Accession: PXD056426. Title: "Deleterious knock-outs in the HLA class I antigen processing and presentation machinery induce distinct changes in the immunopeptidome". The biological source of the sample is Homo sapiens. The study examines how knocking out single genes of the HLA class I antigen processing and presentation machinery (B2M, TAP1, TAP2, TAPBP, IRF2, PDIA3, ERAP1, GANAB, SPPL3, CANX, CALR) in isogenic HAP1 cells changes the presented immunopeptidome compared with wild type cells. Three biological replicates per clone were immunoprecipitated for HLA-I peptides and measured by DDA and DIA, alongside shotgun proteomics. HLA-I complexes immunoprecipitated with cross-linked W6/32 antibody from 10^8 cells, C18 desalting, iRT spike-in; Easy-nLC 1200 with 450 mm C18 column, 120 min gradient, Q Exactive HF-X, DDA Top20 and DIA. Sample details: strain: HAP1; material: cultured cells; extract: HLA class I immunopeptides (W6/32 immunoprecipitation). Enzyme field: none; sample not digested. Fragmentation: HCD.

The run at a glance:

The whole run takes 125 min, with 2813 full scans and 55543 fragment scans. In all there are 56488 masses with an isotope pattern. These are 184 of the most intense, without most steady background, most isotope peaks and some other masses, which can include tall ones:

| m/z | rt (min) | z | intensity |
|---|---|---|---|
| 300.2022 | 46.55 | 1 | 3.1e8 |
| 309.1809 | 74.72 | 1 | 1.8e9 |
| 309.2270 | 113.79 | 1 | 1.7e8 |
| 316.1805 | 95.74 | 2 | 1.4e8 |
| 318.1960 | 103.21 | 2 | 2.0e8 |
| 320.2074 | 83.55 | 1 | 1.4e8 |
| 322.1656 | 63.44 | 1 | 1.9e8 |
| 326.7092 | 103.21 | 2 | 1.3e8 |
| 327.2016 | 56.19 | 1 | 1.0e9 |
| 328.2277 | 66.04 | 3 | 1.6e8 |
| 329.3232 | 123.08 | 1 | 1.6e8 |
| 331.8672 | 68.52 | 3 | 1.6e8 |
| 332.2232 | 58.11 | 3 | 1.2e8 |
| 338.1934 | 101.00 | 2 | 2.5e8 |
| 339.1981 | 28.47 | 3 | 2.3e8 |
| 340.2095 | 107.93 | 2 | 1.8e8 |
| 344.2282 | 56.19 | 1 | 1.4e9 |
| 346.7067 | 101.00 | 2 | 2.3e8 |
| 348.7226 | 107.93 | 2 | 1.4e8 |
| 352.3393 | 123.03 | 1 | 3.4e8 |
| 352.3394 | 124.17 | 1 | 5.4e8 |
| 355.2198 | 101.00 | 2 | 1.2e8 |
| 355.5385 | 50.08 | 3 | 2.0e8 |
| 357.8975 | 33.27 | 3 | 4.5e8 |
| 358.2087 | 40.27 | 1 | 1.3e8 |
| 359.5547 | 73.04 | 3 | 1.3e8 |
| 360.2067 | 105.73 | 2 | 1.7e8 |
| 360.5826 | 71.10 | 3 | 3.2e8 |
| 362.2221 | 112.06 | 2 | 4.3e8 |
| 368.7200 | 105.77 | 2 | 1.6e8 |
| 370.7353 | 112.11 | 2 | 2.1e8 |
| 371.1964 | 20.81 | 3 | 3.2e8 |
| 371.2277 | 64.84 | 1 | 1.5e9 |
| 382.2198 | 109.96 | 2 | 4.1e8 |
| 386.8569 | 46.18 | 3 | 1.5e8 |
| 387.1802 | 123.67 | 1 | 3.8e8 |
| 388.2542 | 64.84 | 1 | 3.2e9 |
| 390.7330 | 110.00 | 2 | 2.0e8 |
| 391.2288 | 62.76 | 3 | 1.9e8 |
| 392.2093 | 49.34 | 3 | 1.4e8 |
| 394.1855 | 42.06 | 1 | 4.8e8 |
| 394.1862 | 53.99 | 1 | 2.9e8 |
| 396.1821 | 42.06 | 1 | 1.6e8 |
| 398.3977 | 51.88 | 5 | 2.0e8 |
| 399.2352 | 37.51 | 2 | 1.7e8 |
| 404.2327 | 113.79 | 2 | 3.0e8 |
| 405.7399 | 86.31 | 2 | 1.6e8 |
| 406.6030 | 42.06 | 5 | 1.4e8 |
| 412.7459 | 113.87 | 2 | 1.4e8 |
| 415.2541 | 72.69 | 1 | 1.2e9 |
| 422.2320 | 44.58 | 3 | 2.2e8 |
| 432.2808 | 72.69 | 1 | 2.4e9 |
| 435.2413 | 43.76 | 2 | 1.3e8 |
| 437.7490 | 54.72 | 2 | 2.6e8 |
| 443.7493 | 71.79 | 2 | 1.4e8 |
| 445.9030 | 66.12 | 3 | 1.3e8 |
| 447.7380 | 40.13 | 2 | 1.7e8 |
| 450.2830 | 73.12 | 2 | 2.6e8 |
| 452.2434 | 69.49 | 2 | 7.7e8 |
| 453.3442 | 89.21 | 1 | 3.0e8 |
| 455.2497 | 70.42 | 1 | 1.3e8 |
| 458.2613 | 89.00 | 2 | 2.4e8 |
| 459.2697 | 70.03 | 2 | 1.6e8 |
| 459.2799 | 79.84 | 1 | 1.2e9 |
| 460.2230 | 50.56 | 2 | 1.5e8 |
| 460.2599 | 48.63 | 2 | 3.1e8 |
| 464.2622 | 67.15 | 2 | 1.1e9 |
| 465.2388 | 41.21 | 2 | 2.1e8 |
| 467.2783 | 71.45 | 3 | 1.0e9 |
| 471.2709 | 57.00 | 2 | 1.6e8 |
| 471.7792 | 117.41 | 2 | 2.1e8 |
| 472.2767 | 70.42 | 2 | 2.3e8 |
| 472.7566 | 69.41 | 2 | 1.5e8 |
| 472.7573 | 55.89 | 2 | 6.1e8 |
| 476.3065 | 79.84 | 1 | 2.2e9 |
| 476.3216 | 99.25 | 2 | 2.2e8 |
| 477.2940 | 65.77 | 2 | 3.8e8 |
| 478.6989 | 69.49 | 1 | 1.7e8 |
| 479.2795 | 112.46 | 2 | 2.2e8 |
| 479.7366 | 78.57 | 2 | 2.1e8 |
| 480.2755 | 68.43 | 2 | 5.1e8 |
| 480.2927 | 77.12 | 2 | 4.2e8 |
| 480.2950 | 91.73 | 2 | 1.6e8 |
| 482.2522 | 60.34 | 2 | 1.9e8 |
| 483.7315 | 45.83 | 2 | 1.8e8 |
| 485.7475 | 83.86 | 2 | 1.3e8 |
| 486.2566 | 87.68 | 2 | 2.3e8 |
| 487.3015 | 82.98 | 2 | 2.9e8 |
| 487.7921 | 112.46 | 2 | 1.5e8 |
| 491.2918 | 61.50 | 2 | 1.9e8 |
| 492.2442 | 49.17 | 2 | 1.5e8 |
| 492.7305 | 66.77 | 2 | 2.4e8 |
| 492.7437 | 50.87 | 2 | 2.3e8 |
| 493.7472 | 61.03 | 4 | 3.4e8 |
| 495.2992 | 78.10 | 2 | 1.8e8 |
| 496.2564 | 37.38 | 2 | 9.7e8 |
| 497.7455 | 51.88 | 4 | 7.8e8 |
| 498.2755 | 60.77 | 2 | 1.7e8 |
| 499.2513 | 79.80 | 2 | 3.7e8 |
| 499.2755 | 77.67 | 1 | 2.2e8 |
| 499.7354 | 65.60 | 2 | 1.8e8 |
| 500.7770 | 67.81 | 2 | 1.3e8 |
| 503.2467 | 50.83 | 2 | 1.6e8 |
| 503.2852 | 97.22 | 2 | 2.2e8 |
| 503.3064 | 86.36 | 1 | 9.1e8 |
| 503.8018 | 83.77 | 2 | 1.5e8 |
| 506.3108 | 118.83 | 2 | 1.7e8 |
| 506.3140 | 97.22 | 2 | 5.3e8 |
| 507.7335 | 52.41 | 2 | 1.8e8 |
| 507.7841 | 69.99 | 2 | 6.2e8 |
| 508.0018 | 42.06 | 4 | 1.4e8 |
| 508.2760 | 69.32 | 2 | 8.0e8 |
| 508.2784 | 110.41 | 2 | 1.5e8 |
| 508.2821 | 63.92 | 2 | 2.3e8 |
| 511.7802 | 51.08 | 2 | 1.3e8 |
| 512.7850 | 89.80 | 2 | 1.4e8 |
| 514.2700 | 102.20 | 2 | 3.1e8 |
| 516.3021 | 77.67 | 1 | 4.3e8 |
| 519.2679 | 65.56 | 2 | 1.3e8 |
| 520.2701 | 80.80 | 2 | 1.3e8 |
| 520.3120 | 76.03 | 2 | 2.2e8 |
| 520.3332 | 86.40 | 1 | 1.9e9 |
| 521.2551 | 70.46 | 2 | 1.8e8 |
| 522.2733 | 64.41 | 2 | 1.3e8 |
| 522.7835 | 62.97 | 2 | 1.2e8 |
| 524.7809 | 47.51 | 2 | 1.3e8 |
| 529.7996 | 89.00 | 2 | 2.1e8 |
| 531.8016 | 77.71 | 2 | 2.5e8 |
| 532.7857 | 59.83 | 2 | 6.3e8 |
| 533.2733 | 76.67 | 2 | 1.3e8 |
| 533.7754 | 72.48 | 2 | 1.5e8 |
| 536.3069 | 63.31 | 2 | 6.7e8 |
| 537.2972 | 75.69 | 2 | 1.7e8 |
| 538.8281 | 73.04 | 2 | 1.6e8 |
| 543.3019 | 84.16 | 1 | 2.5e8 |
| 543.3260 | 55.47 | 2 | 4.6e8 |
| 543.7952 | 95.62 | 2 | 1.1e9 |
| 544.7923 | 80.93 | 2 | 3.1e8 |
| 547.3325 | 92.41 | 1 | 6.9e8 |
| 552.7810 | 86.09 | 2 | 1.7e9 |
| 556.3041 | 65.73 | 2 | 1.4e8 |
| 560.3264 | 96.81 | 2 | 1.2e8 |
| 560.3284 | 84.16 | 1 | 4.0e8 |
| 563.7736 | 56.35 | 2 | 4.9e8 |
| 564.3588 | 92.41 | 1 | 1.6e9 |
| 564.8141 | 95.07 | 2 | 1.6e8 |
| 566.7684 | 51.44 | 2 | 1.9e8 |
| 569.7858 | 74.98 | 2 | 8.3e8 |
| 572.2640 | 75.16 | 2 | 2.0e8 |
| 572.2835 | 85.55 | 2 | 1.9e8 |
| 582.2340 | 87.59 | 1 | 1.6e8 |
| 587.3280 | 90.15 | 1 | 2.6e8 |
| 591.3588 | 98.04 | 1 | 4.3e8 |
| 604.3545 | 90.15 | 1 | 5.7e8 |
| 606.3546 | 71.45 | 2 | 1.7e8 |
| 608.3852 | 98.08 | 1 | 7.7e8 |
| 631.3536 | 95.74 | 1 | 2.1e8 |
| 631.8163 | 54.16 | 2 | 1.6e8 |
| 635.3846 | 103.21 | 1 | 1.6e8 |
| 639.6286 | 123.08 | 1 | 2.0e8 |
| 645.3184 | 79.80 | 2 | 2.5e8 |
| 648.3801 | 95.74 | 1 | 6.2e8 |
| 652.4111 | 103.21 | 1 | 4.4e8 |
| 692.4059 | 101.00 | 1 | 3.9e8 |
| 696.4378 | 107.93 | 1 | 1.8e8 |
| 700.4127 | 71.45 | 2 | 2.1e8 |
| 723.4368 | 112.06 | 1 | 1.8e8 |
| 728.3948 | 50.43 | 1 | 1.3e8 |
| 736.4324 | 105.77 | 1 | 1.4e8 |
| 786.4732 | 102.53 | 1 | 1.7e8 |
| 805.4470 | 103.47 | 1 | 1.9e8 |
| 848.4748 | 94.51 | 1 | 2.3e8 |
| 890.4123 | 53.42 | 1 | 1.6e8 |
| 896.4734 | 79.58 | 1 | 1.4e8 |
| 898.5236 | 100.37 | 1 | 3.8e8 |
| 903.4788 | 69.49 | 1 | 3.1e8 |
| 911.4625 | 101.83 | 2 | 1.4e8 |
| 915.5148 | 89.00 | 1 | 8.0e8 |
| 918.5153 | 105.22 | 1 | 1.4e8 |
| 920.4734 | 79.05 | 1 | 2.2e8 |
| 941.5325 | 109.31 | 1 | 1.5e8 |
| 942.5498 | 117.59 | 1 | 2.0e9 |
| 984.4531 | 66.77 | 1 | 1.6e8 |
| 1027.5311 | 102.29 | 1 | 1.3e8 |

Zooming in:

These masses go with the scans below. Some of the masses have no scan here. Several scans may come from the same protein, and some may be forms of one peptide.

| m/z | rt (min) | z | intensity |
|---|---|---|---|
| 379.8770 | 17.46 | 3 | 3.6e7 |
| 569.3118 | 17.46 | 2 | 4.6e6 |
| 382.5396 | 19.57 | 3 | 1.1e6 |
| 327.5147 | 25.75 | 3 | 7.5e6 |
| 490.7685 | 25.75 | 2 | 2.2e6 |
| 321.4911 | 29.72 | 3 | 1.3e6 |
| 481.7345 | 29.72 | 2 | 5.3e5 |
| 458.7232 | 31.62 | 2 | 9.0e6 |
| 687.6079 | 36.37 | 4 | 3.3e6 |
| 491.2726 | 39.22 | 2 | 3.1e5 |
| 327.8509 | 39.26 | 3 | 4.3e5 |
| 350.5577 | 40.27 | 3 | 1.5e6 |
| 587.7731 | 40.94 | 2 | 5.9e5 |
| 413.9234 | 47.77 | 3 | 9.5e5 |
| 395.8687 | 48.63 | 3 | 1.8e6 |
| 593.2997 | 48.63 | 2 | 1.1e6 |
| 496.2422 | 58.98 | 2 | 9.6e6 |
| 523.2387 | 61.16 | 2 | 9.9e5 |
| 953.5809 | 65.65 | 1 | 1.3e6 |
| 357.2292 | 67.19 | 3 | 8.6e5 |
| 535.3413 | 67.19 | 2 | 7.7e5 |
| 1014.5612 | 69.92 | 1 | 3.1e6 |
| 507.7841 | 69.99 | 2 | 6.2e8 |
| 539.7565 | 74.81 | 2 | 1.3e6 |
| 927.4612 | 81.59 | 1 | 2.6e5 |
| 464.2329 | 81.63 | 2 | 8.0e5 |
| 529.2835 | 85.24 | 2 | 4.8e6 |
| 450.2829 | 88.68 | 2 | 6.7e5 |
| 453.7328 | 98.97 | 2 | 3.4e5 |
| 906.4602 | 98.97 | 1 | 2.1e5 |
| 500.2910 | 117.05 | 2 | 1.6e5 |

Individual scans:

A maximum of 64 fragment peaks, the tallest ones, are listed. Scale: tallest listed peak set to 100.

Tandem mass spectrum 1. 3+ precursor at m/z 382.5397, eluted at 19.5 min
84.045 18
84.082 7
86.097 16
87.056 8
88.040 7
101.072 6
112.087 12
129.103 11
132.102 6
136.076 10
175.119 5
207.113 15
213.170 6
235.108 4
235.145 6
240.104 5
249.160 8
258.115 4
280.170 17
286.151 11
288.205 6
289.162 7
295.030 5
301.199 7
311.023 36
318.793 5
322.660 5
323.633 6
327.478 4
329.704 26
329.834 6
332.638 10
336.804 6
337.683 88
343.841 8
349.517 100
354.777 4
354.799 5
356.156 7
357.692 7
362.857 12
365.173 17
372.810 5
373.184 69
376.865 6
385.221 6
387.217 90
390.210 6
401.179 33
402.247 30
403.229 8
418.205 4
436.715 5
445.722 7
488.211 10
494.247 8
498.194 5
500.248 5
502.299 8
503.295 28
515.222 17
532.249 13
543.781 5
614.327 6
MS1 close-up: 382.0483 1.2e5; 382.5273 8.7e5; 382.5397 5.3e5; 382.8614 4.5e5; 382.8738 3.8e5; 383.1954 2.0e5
Peak identities: 403.229 y3 +ERV; 502.299 y4 +V; 329.704 y5^2 +R; 387.217 y6^2 +D; 373.184 b3 +RTD; 488.211 b4 +D; 322.660 b5^2 +R; 436.715 b7^2 +VE; 385.221 y3-H2O; 356.156 b3-NH3; 376.865 parent-NH3^3; 500.248 int DRVE; 84.045 E-H2O immonium; 88.040 D immonium; 112.087 R-NH3 immonium
Best hit: RTDDRVERV
Estimated probability: 99%
Source protein: Microsomal glutathione S-transferase 1 (MGST1, P10620)
Another precursor seems to contribute: REDNQTNRL (3+, m/z 382.53): 132.102 y1; 286.151 b2; 288.205 y2; 401.179 b3; 402.247 y3; 503.295 y4; 515.222 b4

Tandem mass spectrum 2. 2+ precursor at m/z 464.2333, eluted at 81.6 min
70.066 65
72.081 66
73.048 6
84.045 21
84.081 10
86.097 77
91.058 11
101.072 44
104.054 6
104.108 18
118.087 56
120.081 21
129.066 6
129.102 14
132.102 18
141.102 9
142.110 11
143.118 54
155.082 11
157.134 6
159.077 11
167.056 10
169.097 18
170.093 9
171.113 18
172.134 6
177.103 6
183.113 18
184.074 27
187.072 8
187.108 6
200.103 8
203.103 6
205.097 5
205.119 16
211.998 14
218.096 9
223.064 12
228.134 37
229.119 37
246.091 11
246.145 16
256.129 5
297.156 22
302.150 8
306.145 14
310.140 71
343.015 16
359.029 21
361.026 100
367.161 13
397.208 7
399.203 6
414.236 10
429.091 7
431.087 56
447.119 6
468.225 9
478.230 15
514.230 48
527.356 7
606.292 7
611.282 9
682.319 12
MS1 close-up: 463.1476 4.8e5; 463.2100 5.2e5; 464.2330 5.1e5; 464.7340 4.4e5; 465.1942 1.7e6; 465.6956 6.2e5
Peak identities: 118.087 y1 +V; 246.145 y2 +Q; 414.236 y4 +PA; 205.097 b2 +FG; 302.150 b3 +P; 399.203 b4 +P; 514.230 b5 +D; 611.282 b6 +P; 682.319 b7 +A; 228.134 y2-H2O; 229.119 y2-NH3; 397.208 y4-NH3; 177.103 a2; 297.156 int PAQ; 310.140 int PPD; 367.161 int GPPD; 478.230 int PPDPA; 606.292 int PPDPAQ; 70.066 P immonium; 72.081 V immonium; 84.045 Q-NH3 immonium; 101.072 Q immonium; 120.081 F immonium
Best hit: FGPPDPAQV
Estimated probability: 99%
Source protein: Adhesion G protein-coupled receptor L2 (ADGRL2, O95490)

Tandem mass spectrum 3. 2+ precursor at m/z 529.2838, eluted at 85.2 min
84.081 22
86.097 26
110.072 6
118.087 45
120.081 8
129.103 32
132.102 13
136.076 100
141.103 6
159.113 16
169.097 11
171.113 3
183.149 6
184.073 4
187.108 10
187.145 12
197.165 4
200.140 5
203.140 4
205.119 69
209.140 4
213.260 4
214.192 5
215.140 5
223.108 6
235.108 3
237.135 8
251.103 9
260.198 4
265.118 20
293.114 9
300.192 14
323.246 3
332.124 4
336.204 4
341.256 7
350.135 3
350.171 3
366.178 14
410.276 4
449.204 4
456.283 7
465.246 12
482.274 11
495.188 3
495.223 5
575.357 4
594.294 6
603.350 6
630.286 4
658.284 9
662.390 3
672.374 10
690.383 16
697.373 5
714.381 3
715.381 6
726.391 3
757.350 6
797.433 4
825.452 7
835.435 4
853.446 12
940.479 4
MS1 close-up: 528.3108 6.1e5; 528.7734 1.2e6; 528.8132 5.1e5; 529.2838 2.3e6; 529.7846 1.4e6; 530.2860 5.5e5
Peak identities: 118.087 y1 +V; 205.119 y2 +S; 341.256 b3 +KIV; 456.283 b4 +D; 603.350 b5 +F; 690.383 b6 +S; 853.446 b7 +Y; 940.479 b8 +S; 187.108 y2-H2O; 350.171 y3-H2O; 323.246 b3-H2O; 672.374 b6-H2O; 835.435 b7-H2O; 214.192 a2; 575.357 a5; 662.390 a6; 825.452 a7; 223.108 int SY-CO; 235.108 int FS; 251.103 int SY; 332.124 int DFS-H2O; 350.135 int DFS; 449.204 int VDFS; 84.081 K-NH3 immonium; 86.097 L/I immonium; 120.081 F immonium; 136.076 Y immonium
Best hit: KIVDFSYSV
Estimated probability: 99%
Source protein: Mitotic checkpoint serine/threonine-protein kinase BUB1 beta (BUB1B, O60566)

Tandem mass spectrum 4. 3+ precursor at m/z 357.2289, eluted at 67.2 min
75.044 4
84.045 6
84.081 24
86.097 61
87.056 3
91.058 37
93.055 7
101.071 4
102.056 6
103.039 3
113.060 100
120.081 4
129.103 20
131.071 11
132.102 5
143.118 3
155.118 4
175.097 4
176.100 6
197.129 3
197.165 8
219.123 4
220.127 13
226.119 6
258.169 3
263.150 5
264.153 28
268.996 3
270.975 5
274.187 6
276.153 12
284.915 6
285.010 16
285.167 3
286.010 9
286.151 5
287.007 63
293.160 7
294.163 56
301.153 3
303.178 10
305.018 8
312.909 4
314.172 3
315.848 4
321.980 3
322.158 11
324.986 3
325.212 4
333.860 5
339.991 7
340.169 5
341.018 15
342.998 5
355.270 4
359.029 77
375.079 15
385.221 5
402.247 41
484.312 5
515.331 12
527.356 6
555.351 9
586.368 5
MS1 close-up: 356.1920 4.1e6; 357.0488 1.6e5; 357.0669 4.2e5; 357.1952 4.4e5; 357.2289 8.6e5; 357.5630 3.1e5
Peak identities: 274.187 y2 +RV; 402.247 y3 +Q; 515.331 y4 +L; 258.169 y4^2; 586.368 y5 +A; 355.270 b3 +KIL; 484.312 b4 +E; 555.351 b5 +A; 385.221 y3-NH3; 527.356 a5; 84.045 E-H2O immonium; 84.081 K-NH3 immonium; 86.097 L/I immonium; 101.071 Q immonium; 102.056 E immonium
Best hit: KILEALQRV
Estimated probability: 99%
Source protein: ATPase family AAA domain-containing protein 2 (ATAD2, Q6PL18)

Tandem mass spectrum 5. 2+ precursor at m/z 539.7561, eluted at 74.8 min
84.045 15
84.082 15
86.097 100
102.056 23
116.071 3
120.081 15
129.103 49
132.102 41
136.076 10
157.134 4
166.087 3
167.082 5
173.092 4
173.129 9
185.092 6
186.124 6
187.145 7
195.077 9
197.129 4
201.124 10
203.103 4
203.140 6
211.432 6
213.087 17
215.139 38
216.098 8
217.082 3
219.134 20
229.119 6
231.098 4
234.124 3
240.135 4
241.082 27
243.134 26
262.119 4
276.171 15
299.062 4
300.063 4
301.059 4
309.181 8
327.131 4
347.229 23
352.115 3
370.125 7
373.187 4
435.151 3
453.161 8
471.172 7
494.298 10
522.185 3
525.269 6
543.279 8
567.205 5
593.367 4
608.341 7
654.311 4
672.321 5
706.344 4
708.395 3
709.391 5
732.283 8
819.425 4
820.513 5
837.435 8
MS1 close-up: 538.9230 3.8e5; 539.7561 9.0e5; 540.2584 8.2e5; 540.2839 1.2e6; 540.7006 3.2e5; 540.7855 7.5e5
Peak identities: 132.102 y1 +L; 219.134 y2 +S; 347.229 y3 +K; 494.298 y4 +F; 608.341 y5 +N; 709.391 y6 +T; 241.082 b2 +(-17.03)-QE; 370.125 b3 +E; 471.172 b4 +T; 732.283 b6 +NF; 201.124 y2-H2O; 352.115 b3-H2O; 453.161 b4-H2O; 567.205 b5-H2O; 84.045 a1; 213.087 a2; 203.103 int ET-CO; 216.098 int TN; 231.098 int ET; 234.124 int NF-CO; 262.119 int NF; 276.171 int FK; 84.082 K-NH3 immonium; 86.097 L/I immonium; 102.056 E immonium; 120.081 F immonium
Best hit: (-17.03)-QEETNFKSL
Estimated probability: 99%
Source protein: Structural maintenance of chromosomes protein 4 (SMC4, Q9NTJ3)

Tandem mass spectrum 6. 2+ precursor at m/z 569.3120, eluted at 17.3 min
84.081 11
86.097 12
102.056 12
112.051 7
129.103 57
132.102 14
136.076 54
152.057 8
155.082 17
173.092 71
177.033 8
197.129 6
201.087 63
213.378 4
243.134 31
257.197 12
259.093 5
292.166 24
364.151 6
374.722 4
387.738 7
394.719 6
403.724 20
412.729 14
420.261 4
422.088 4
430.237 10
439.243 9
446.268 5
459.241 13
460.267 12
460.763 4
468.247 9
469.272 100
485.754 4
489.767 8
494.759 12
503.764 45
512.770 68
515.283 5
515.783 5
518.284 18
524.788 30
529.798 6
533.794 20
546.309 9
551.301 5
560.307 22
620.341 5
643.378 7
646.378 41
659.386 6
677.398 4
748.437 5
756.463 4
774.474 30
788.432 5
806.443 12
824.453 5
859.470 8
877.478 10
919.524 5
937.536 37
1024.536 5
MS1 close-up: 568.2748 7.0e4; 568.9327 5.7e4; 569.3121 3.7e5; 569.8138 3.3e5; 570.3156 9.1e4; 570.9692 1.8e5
Peak identities: 132.102 y1 +L; 518.284 y4 +KEE; 646.378 y5 +K; 774.474 y6 +K; 387.738 y6^2; 937.536 y7 +Y; 469.272 y7^2; 533.794 y8^2 +E; 201.087 b2 +AE; 364.151 b3 +Y; 620.341 b5 +KK; 748.437 b6 +K; 374.722 b6^2; 877.478 b7 +E; 439.243 b7^2; 503.764 b8^2 +E; 243.134 y2-H2O; 756.463 y6-H2O; 919.524 y7-H2O; 460.267 y7-H2O^2; 460.763 y7-NH3^2; 524.788 y8-H2O^2; 859.470 b7-H2O; 430.237 b7-H2O^2; 494.759 b8-H2O^2; 173.092 a2; 560.307 parent-H2O^2; 257.197 int KK; 259.093 int EE; 292.166 int YK; 420.261 int YKK; 515.283 int KKEE; 84.081 K-NH3 immonium; 86.097 L/I immonium; 102.056 E immonium; 136.076 Y immonium
Best hit: AEYKKKEEL
Estimated probability: 99%
Source protein: Structural maintenance of chromosomes protein 4 (SMC4, Q9NTJ3)

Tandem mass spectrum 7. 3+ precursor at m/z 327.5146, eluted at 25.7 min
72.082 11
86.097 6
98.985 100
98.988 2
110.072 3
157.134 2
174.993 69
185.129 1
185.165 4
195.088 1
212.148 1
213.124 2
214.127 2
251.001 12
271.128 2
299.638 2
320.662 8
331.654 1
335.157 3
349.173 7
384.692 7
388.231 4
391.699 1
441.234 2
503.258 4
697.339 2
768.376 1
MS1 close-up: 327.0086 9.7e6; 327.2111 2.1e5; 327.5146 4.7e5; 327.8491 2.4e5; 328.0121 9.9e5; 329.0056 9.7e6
Peak identities: 388.231 y3 +NRV; 503.258 y4 +D; 320.662 y5^2 +H; 697.339 y6 +G; 349.173 y6^2; 768.376 y7 +A; 384.692 y7^2; 441.234 y8^2 +L; 185.165 a2; 72.082 V immonium; 86.097 L/I immonium; 110.072 H immonium
Best hit: VLAGHDNRV
Estimated probability: 99%
Source protein: Guanine nucleotide-binding protein G(I)/G(S)/G(T) subunit beta-1 (GNB1, P62873) (or a close relative)

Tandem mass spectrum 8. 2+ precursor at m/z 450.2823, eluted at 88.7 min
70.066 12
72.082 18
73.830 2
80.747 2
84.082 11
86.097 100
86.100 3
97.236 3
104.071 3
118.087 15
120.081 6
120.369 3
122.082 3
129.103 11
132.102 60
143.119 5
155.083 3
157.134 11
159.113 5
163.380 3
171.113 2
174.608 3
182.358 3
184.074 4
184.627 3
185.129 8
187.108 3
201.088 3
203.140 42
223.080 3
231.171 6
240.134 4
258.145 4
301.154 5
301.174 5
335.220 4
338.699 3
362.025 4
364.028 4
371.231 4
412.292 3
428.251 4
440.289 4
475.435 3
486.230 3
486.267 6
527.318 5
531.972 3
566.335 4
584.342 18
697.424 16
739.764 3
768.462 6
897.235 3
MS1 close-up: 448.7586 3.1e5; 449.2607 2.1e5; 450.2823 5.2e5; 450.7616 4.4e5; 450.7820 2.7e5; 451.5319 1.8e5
Peak identities: 132.102 y1 +L; 203.140 y2 +A; 258.145 b2 +KE; 371.231 b3 +L; 428.251 b4 +G; 527.318 b5 +V; 584.342 b6 +G; 697.424 b7 +I; 768.462 b8 +A; 185.129 y2-H2O; 240.134 b2-H2O; 566.335 b6-H2O; 143.119 int LG-CO; 171.113 int LG; 72.082 V immonium; 84.082 K-NH3 immonium; 86.097 L/I immonium
Best hit: KELGVGIAL
Estimated probability: 99%
Source protein: Fatty acid-binding protein 5 (FABP5, Q01469)

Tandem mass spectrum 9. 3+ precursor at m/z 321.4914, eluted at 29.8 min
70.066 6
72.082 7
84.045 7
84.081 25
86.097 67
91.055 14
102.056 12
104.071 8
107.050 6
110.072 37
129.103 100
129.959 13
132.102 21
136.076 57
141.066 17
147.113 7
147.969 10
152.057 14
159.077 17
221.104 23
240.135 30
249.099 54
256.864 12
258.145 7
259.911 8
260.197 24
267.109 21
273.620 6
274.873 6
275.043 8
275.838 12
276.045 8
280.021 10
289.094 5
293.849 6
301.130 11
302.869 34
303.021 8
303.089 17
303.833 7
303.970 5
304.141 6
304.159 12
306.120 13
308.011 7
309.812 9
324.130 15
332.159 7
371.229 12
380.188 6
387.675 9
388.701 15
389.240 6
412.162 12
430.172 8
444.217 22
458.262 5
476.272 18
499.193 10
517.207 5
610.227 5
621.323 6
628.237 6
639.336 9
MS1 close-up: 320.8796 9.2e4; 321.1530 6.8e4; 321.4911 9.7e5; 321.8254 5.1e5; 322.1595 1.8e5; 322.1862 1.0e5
Peak identities: 132.102 y1 +L; 260.197 y2 +K; 389.240 y3 +E; 476.272 y4 +S; 639.336 y5 +Y; 388.701 y6^2 +H; 324.130 b3 +GEH; 371.229 y3-H2O; 458.262 y4-H2O; 621.323 y5-H2O; 380.188 y6-NH3^2; 444.217 y7-H2O^2; 306.120 b3-H2O; 159.077 a2; 412.162 int EHY-H2O; 430.172 int EHY; 517.207 int EHYS; 84.045 E-H2O immonium; 84.081 K-NH3 immonium; 86.097 L/I immonium; 102.056 E immonium; 110.072 H immonium; 136.076 Y immonium
Best hit: GEHYSEKL
Estimated probability: 99%
Source protein: Serine/threonine-protein kinase Nek6 (NEK6, Q9HC98)

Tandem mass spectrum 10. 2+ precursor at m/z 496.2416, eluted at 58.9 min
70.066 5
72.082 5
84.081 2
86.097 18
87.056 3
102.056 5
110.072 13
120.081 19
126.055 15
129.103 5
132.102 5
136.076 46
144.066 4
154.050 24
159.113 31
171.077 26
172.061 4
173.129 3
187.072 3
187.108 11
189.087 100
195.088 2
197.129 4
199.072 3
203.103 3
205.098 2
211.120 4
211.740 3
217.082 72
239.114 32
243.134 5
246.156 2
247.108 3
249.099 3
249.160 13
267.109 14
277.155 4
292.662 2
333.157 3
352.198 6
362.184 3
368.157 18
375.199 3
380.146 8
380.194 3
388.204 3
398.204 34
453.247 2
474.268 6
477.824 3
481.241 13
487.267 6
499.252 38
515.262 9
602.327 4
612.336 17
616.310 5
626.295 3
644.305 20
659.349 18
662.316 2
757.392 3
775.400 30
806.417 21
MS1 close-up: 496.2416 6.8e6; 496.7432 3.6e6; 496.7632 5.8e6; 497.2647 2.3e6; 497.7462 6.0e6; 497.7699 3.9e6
Peak identities: 132.102 y1 +I; 398.204 y3 +HE; 499.252 y4 +T; 612.336 y5 +I; 775.400 y6 +Y; 388.204 y6^2; 217.082 b2 +SE; 380.146 b3 +Y; 243.134 y2-H2O; 380.194 y3-H2O; 481.241 y4-H2O; 757.392 y6-H2O; 199.072 b2-H2O; 189.087 a2; 211.120 int TH-CO; 239.114 int TH; 249.099 int HE-H2O; 249.160 int YI-CO; 267.109 int HE; 277.155 int YI; 352.198 int ITH; 368.157 int THE; 515.262 int YITH; 86.097 L/I immonium; 102.056 E immonium; 110.072 H immonium; 136.076 Y immonium
Best hit: SEYITHEI
Estimated probability: 55%
Runners-up: SEYLTHEL (35%)
Mass alone cannot separate the I and L versions.
Source protein: Mitotic checkpoint serine/threonine-protein kinase BUB1 beta (BUB1B, O60566) (or a close relative)

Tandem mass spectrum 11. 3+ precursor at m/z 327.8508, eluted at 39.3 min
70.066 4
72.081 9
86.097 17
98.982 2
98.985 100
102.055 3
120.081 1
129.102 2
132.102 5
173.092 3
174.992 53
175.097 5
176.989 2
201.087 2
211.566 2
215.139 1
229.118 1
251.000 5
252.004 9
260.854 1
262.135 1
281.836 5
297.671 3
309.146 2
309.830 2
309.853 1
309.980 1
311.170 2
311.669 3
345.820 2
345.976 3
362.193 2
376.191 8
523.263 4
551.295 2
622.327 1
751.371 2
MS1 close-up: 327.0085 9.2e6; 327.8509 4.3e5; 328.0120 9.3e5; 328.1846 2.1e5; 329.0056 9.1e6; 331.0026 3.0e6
Peak identities: 132.102 y1 +L; 201.087 b2 +AE; 523.263 b5 +KGH; 262.135 b5^2; 622.327 b6 +V; 311.669 b6^2; 751.371 b7 +E; 376.191 b7^2; 311.170 b3-H2O; 173.092 a2; 72.081 V immonium; 86.097 L/I immonium; 102.055 E immonium
Best hit: AEKGHVEVL
Estimated probability: 99%
Source protein: 2-5A-dependent ribonuclease (RNASEL, Q05823)

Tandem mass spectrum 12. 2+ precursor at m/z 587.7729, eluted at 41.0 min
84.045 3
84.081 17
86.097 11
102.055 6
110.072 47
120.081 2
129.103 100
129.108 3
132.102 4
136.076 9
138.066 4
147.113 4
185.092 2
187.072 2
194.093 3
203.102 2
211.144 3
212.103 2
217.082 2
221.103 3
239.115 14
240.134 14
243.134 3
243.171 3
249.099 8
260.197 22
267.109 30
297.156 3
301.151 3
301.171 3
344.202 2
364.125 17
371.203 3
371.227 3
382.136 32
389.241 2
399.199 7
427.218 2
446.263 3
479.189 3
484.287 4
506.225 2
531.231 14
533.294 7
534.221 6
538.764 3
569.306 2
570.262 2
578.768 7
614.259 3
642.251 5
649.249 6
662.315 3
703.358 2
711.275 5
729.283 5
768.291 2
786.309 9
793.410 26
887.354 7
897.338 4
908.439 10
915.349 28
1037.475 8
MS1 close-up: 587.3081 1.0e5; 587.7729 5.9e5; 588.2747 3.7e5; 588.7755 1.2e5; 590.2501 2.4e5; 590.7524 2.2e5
Peak identities: 132.102 y1 +L; 260.197 y2 +K; 389.241 y3 +E; 446.263 y4 +G; 533.294 y5 +S; 793.410 y7 +PY; 908.439 y8 +D; 1037.475 y9 +E; 267.109 b2 +HE; 382.136 b3 +D; 479.189 b4 +P; 642.251 b5 +Y; 729.283 b6 +S; 786.309 b7 +G; 915.349 b8 +E; 243.171 y2-NH3; 371.227 y3-H2O; 249.099 b2-H2O; 364.125 b3-H2O; 711.275 b6-H2O; 768.291 b7-H2O; 897.338 b8-H2O; 239.115 a2; 614.259 a5; 887.354 a8; 578.768 parent-H2O^2; 187.072 int GE; 534.221 int PYSGE; 662.315 int PYSGEK; 84.045 E-H2O immonium; 84.081 K-NH3 immonium; 86.097 L/I immonium; 102.055 E immonium; 110.072 H immonium; 136.076 Y immonium
Best hit: HEDPYSGEKL
Estimated probability: 99%
Source protein: Coiled-coil domain-containing protein 15 (CCDC15, Q0P6D6)

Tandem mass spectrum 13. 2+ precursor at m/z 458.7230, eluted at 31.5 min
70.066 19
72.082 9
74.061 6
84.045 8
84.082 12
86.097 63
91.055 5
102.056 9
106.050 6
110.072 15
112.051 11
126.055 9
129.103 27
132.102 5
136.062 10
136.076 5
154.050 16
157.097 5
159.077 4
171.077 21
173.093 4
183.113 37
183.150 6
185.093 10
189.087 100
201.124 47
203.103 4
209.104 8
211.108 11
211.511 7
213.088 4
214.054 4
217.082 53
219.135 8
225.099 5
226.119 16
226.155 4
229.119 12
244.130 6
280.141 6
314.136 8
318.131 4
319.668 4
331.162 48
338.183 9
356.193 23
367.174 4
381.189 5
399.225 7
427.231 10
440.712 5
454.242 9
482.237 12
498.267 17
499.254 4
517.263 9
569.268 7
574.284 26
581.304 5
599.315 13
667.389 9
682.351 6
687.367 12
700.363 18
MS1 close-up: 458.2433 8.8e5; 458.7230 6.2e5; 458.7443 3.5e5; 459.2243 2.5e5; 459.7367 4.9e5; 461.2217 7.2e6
Peak identities: 132.102 y1 +L; 219.135 y2 +S; 356.193 y3 +H; 427.231 y4 +A; 498.267 y5 +A; 599.315 y6 +T; 700.363 y7 +T; 217.082 b2 +SE; 318.131 b3 +T; 201.124 y2-H2O; 338.183 y3-H2O; 581.304 y6-H2O; 682.351 y7-H2O; 189.087 a2; 173.093 int TA; 185.093 int TT-H2O; 203.103 int TT; 209.104 int AH; 225.099 int HS; 226.119 int TAA-H2O; 244.130 int TAA; 280.141 int AAH; 367.174 int AAHS; 381.189 int TAAH; 74.061 T immonium; 84.045 E-H2O immonium; 86.097 L/I immonium; 102.056 E immonium; 110.072 H immonium
Best hit: SETTAAHSL
Estimated probability: 99%
Source protein: Serine/threonine-protein kinase Nek6 (NEK6, Q9HC98)

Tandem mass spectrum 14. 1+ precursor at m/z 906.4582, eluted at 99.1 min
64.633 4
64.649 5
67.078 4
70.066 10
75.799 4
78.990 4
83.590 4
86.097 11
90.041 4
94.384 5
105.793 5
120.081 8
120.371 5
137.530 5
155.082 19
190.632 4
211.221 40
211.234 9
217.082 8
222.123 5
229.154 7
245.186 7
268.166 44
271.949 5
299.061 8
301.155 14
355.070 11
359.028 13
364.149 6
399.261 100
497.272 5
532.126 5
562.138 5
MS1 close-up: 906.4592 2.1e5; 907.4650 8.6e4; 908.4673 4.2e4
Peak identities: 245.186 y2 +LL; 399.261 y4 +PG; 217.082 b2 +SE; 364.149 b3 +F; 268.166 int PGL; 70.066 P immonium; 86.097 L/I immonium; 120.081 F immonium
Best hit: SEFGSPGLL
Estimated probability: 90%
Source protein: Microtubule-associated protein 1S (MAP1S, Q66K74)

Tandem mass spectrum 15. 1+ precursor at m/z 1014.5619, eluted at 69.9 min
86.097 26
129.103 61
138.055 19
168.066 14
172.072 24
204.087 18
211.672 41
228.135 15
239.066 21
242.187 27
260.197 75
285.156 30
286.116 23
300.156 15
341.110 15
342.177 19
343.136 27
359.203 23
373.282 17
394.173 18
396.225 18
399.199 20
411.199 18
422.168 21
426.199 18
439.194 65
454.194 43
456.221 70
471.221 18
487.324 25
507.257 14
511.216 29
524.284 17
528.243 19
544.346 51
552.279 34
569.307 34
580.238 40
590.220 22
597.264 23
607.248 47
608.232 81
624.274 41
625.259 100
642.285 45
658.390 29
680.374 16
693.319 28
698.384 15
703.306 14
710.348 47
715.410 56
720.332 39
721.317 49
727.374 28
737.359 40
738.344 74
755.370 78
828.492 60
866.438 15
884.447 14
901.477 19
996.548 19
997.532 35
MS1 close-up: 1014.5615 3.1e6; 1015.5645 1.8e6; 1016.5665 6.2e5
Peak identities: 260.197 y2 +KL; 373.282 y3 +I; 487.324 y4 +N; 544.346 y5 +G; 658.390 y6 +N; 715.410 y7 +G; 828.492 y8 +L; 300.156 b3 +GEL; 471.221 b5 +GN; 528.243 b6 +G; 642.285 b7 +N; 755.370 b8 +I; 242.187 y2-H2O; 698.384 y7-NH3; 454.194 b5-NH3; 511.216 b6-NH3; 624.274 b7-H2O; 625.259 b7-NH3; 737.359 b8-H2O; 738.344 b8-NH3; 866.438 b9-NH3; 727.374 a8; 996.548 parent-H2O; 997.532 parent-NH3; 172.072 int GN; 228.135 int NI; 285.156 int LGN; 286.116 int NGN; 342.177 int LGNG; 343.136 int GNGN; 399.199 int NGNI; 86.097 L/I immonium
Best hit: GELGNGNIKL
Estimated probability: 99%
Source protein: Proliferating cell nuclear antigen (PCNA, P12004)

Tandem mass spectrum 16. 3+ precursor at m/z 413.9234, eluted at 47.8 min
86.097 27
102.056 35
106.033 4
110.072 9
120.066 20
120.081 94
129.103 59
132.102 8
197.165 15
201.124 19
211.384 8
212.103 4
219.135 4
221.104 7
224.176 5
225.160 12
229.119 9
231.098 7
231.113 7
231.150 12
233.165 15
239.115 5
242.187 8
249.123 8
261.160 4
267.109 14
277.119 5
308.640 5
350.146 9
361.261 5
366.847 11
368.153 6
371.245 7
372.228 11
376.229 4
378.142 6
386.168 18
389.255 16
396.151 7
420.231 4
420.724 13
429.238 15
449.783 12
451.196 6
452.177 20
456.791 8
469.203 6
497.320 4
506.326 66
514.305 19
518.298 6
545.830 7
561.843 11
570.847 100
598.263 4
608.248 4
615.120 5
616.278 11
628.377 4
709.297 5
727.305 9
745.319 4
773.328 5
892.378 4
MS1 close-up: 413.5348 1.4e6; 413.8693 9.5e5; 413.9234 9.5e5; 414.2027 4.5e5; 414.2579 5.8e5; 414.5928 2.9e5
Peak identities: 132.102 y1 +L; 219.135 y2 +S; 628.377 y6; 456.791 y8^2 +KR; 506.326 y9^2 +V; 570.847 y10^2 +E; 229.119 b2 +VE; 514.305 y5-NH3; 497.320 y9-H2O^2; 561.843 y10-H2O^2; 545.830 b10-H2O^2; 201.124 a2; 86.097 L/I immonium; 102.056 E immonium
Best hit: VEVKRPRGVSL
Estimated probability: 99%
Source protein: Glucosidase 2 subunit beta (PRKCSH, P14314)

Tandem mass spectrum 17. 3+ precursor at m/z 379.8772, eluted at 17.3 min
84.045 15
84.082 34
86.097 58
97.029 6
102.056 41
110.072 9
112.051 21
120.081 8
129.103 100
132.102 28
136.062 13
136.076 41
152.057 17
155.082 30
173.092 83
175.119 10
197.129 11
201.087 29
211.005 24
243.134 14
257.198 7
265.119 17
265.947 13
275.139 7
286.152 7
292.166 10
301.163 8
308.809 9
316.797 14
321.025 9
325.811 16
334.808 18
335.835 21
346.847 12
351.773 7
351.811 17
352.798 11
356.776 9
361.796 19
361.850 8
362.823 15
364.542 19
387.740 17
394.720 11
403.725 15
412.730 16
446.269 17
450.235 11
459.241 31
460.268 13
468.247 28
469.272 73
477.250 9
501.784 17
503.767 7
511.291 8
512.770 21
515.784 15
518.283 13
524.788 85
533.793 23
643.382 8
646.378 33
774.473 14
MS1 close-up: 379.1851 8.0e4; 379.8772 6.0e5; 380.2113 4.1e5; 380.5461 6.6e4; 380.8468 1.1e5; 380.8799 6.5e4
The same neutral mass as scan 6, in a different charge state and at about the same time. Shared peaks include scan 6's b8^2, y1, y4, y5, y6, y6^2, y7^2 and y8^2.
Peak identities: 132.102 y1 +L; 518.283 y4 +KEE; 646.378 y5 +K; 774.473 y6 +K; 387.740 y6^2; 469.272 y7^2 +Y; 533.793 y8^2 +E; 201.087 b2 +AE; 503.767 b8^2; 243.134 y2-H2O; 460.268 y7-H2O^2; 524.788 y8-H2O^2; 173.092 a2; 84.045 E-H2O immonium; 84.082 K-NH3 immonium; 86.097 L/I immonium; 102.056 E immonium; 136.076 Y immonium
Best hit: AEYKKKEEL
Estimated probability: 99%
Source protein: Structural maintenance of chromosomes protein 4 (SMC4, Q9NTJ3)

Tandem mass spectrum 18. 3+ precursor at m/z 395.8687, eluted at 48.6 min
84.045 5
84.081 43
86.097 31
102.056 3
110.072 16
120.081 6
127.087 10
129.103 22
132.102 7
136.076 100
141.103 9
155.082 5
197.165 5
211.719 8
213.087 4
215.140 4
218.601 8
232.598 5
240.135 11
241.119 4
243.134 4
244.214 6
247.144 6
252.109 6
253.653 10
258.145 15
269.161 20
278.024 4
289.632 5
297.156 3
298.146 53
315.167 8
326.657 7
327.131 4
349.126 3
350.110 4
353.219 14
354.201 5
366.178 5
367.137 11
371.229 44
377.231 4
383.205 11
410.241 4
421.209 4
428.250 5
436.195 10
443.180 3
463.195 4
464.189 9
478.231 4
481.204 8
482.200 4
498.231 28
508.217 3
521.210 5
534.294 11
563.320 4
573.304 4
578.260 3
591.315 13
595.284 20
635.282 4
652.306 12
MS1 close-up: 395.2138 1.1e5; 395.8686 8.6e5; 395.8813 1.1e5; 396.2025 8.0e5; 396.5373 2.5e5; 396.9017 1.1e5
Peak identities: 132.102 y1 +L; 269.161 y2 +H; 383.205 y3 +N; 498.231 y4 +D; 595.284 y5 +P; 298.146 y5^2; 652.306 y6 +G; 326.657 y6^2; 258.145 b2 +KE; 371.229 b3 +L; 534.294 b4 +Y; 591.315 b5 +G; 366.178 y3-NH3; 481.204 y4-NH3; 578.260 y5-NH3; 289.632 y5-NH3^2; 635.282 y6-NH3; 240.135 b2-H2O; 241.119 b2-NH3; 353.219 b3-H2O; 354.201 b3-NH3; 573.304 b5-H2O; 563.320 a5; 127.087 int GP-CO; 155.082 int GP; 213.087 int PD; 215.140 int EL-CO; 243.134 int EL; 252.109 int NH; 327.131 int PDN; 367.137 int DNH; 464.189 int PDNH; 84.045 E-H2O immonium; 84.081 K-NH3 immonium; 86.097 L/I immonium; 102.056 E immonium; 110.072 H immonium; 136.076 Y immonium
Best hit: KELYGPDNHL
Estimated probability: 99%
Source protein: SWI/SNF-related matrix-associated actin-dependent regulator of chromatin subfamily D member 2 (SMARCD2, Q92925)

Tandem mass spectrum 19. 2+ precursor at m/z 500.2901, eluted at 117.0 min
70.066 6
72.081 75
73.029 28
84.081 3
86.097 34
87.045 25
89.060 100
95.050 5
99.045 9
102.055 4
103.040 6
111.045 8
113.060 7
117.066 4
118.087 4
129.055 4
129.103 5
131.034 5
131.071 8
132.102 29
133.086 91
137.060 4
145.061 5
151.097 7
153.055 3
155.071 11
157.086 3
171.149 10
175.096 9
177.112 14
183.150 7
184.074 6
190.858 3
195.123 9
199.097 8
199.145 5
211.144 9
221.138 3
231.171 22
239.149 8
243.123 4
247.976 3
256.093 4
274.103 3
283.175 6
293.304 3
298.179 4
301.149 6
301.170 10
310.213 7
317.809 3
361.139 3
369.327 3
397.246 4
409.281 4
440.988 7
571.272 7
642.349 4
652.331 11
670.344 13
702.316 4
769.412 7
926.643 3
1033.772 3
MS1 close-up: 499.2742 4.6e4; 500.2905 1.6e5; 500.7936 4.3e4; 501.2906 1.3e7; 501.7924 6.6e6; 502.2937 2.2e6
Peak identities: 132.102 y1 +L; 231.171 y2 +V; 145.061 b2 +GS; 274.103 b3 +E; 361.139 b4 +S; 571.272 b6 +PI; 670.344 b7 +V; 769.412 b8 +V; 256.093 b3-H2O; 652.331 b7-H2O; 117.066 a2; 642.349 a7; 298.179 int SPI; 310.213 int PIV; 397.246 int SPIV; 409.281 int PIVV; 70.066 P immonium; 72.081 V immonium; 86.097 L/I immonium; 102.055 E immonium
Best hit: GSESPIVVVL
Estimated probability: 99%
Source protein: Signal peptidase complex catalytic subunit SEC11A (SEC11A, P67812) (or a close relative)

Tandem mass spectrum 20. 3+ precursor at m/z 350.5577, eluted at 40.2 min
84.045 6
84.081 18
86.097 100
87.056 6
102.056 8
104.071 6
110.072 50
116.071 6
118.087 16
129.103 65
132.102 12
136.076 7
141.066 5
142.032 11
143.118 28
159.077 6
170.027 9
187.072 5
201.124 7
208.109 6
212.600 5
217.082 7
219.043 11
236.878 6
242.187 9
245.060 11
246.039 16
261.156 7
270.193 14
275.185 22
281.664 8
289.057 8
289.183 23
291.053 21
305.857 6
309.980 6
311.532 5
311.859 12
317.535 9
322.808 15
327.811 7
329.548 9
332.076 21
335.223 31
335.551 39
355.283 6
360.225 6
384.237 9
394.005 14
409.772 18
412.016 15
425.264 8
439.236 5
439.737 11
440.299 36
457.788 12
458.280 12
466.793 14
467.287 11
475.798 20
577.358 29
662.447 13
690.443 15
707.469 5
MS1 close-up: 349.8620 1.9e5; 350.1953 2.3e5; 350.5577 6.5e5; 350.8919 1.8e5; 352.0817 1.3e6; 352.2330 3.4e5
Peak identities: 118.087 y1 +V; 360.225 y3 +KN; 270.193 b2 +RL; 440.299 b4 +LG; 577.358 b5 +H; 289.183 b5^2; 690.443 b6 +I; 409.772 b7^2 +K; 466.793 b8^2 +N; 457.788 b8-H2O^2; 458.280 b8-NH3^2; 355.283 a3; 662.447 a6; 84.081 K-NH3 immonium; 86.097 L/I immonium; 87.056 N immonium; 110.072 H immonium
Best hit: RLLGHIKNV
Estimated probability: 99%
Source protein: MutS protein homolog 5 (MSH5, O43196)

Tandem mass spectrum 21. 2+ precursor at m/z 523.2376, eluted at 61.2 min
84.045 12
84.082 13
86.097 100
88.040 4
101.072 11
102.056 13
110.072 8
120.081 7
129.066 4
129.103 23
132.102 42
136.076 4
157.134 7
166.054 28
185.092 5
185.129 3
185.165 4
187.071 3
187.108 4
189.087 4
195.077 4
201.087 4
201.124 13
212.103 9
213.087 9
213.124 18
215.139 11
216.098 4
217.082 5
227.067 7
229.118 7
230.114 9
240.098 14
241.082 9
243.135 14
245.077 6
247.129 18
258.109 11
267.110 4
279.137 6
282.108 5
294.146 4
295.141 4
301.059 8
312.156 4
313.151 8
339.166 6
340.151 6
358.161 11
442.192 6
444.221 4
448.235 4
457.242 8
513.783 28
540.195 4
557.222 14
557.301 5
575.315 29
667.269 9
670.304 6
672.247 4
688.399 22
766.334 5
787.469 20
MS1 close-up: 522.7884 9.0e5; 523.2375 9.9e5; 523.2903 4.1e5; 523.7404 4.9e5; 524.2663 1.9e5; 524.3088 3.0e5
Peak identities: 132.102 y1 +I; 247.129 y2 +D; 245.077 b2 +ED; 358.161 b3 +L; 670.304 b6 +TNP; 229.118 y2-H2O; 227.067 b2-H2O; 340.151 b3-H2O; 102.056 a1; 217.082 a2; 295.141 int TNP-H2O; 313.151 int TNP; 442.192 int TNPE; 84.045 E-H2O immonium; 86.097 L/I immonium; 88.040 D immonium
Best hit: EDLTNPEDI
Estimated probability: 45%
Runners-up: IEDPSQEDL (40%); something else (15%)
The evidence is split between these peptides.

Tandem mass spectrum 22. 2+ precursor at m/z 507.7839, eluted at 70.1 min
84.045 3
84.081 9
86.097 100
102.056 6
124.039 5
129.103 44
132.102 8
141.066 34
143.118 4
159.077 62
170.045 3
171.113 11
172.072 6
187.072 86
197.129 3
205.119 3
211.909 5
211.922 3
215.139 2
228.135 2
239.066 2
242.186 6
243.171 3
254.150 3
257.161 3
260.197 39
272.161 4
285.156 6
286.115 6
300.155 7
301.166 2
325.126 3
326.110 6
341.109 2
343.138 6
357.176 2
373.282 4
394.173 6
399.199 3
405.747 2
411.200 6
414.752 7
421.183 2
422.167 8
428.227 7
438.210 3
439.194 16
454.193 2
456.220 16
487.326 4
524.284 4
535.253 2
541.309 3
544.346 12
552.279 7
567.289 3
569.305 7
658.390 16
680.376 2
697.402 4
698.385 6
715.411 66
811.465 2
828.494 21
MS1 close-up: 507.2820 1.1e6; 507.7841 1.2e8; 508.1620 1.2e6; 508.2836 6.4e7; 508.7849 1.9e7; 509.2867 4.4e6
Same neutral mass as scan 15, at another charge and at about the same time. Recurring here: scan 15's b3, y2, y3, y4, y5, y6, y7 and y8.
Peak identities: 132.102 y1 +L; 260.197 y2 +K; 373.282 y3 +I; 487.326 y4 +N; 544.346 y5 +G; 658.390 y6 +N; 715.411 y7 +G; 828.494 y8 +L; 414.752 y8^2; 187.072 b2 +GE; 300.155 b3 +L; 357.176 b4 +G; 242.186 y2-H2O; 243.171 y2-NH3; 698.385 y7-NH3; 811.465 y8-NH3; 454.193 b5-NH3; 159.077 a2; 272.161 a3; 143.118 int LG-CO; 171.113 int LG; 172.072 int GN; 228.135 int NI; 285.156 int LGN; 286.115 int NGN; 343.138 int GNGN; 399.199 int NGNI; 84.045 E-H2O immonium; 84.081 K-NH3 immonium; 86.097 L/I immonium; 102.056 E immonium
Best hit: GELGNGNIKL
Estimated probability: 99%
Source protein: Proliferating cell nuclear antigen (PCNA, P12004)

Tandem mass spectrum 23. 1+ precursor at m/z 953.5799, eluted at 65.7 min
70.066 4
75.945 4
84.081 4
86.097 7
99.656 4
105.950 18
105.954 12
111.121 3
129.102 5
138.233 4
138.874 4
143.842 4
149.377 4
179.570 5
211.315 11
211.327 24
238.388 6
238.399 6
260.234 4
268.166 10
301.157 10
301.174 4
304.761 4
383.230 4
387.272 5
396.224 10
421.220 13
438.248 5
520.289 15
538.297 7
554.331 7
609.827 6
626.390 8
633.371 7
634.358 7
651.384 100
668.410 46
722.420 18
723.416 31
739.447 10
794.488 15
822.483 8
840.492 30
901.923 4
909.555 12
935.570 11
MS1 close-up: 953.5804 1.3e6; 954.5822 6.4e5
Peak identities: 387.272 y3 +RVL; 668.410 y6 +PPS; 739.447 y7 +A; 840.492 y8 +T; 383.230 b4; 723.416 b7 +PSR; 822.483 b8 +V; 554.331 y5-NH3; 651.384 y6-NH3; 722.420 y7-NH3; 794.488 a8; 935.570 parent-H2O; 438.248 int PPSR; 70.066 P immonium; 86.097 L/I immonium
Best hit: ITAPPSRVL
Estimated probability: 99%
Source protein: Stearoyl-CoA desaturase (SCD, O00767)

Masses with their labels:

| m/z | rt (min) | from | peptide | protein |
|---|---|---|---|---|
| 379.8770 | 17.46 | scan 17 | AEYKKKEEL | SMC4 |
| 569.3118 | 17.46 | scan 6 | AEYKKKEEL | SMC4 |
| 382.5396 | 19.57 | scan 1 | RTDDRVERV | MGST1 |
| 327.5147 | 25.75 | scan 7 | VLAGHDNRV | GNB1 (or a close relative) |
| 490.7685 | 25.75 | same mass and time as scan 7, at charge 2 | VLAGHDNRV | GNB1 (or a close relative) |
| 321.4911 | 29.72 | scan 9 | GEHYSEKL | NEK6 |
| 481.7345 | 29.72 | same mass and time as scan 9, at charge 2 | GEHYSEKL | NEK6 |
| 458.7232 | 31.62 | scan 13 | SETTAAHSL | NEK6 |
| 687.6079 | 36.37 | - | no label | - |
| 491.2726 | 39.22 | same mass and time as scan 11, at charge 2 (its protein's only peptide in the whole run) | AEKGHVEVL | RNASEL (rests on one peptide) |
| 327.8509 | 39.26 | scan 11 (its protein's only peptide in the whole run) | AEKGHVEVL | RNASEL (rests on one peptide) |
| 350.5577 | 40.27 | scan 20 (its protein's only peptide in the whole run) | RLLGHIKNV | MSH5 (rests on one peptide) |
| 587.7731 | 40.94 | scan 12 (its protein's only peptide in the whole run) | HEDPYSGEKL | CCDC15 (rests on one peptide) |
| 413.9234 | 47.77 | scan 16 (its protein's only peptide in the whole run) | VEVKRPRGVSL | PRKCSH (rests on one peptide) |
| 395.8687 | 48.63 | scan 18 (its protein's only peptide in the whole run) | KELYGPDNHL | SMARCD2 (rests on one peptide) |
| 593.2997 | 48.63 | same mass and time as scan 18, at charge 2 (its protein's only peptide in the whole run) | KELYGPDNHL | SMARCD2 (rests on one peptide) |
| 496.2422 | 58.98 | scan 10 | SEYITHEI (I or L uncertain) | BUB1B (or a close relative) |
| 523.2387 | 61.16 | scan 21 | EDLTNPEDI (only a guess) | - |
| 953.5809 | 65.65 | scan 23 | ITAPPSRVL | SCD |
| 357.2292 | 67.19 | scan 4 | KILEALQRV | ATAD2 |
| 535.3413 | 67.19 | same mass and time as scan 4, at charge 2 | KILEALQRV | ATAD2 |
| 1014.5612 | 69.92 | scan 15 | GELGNGNIKL | PCNA |
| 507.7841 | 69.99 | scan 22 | GELGNGNIKL | PCNA |
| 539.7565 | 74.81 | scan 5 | (-17.03)-QEETNFKSL | SMC4 |
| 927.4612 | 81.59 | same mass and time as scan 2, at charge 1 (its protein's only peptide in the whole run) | FGPPDPAQV | ADGRL2 (rests on one peptide) |
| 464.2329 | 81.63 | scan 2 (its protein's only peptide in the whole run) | FGPPDPAQV | ADGRL2 (rests on one peptide) |
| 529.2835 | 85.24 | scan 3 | KIVDFSYSV | BUB1B |
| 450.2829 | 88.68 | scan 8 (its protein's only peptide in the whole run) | KELGVGIAL | FABP5 (rests on one peptide) |
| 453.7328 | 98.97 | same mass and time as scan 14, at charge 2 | SEFGSPGLL | MAP1S |
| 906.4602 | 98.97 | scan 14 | SEFGSPGLL | MAP1S |
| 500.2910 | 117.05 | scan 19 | GSESPIVVVL | SEC11A (or a close relative) |

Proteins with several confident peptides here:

- Scans 3 and 10: 2 peptides of Mitotic checkpoint serine/threonine-protein kinase BUB1 beta (BUB1B, O60566). These scans cover residues 851-858 and 908-916 of its 1050 residues. 1 of the peptides could also come from a close relative.
- Scans 5, 6 and 17: 2 peptides of Structural maintenance of chromosomes protein 4 (SMC4, Q9NTJ3). These scans cover residues 567-575 and 1094-1102 of its 1288 residues.
- Scans 9 and 13: 2 peptides of Serine/threonine-protein kinase Nek6 (NEK6, Q9HC98). These scans cover residues 199-207 and 271-278 of its 313 residues.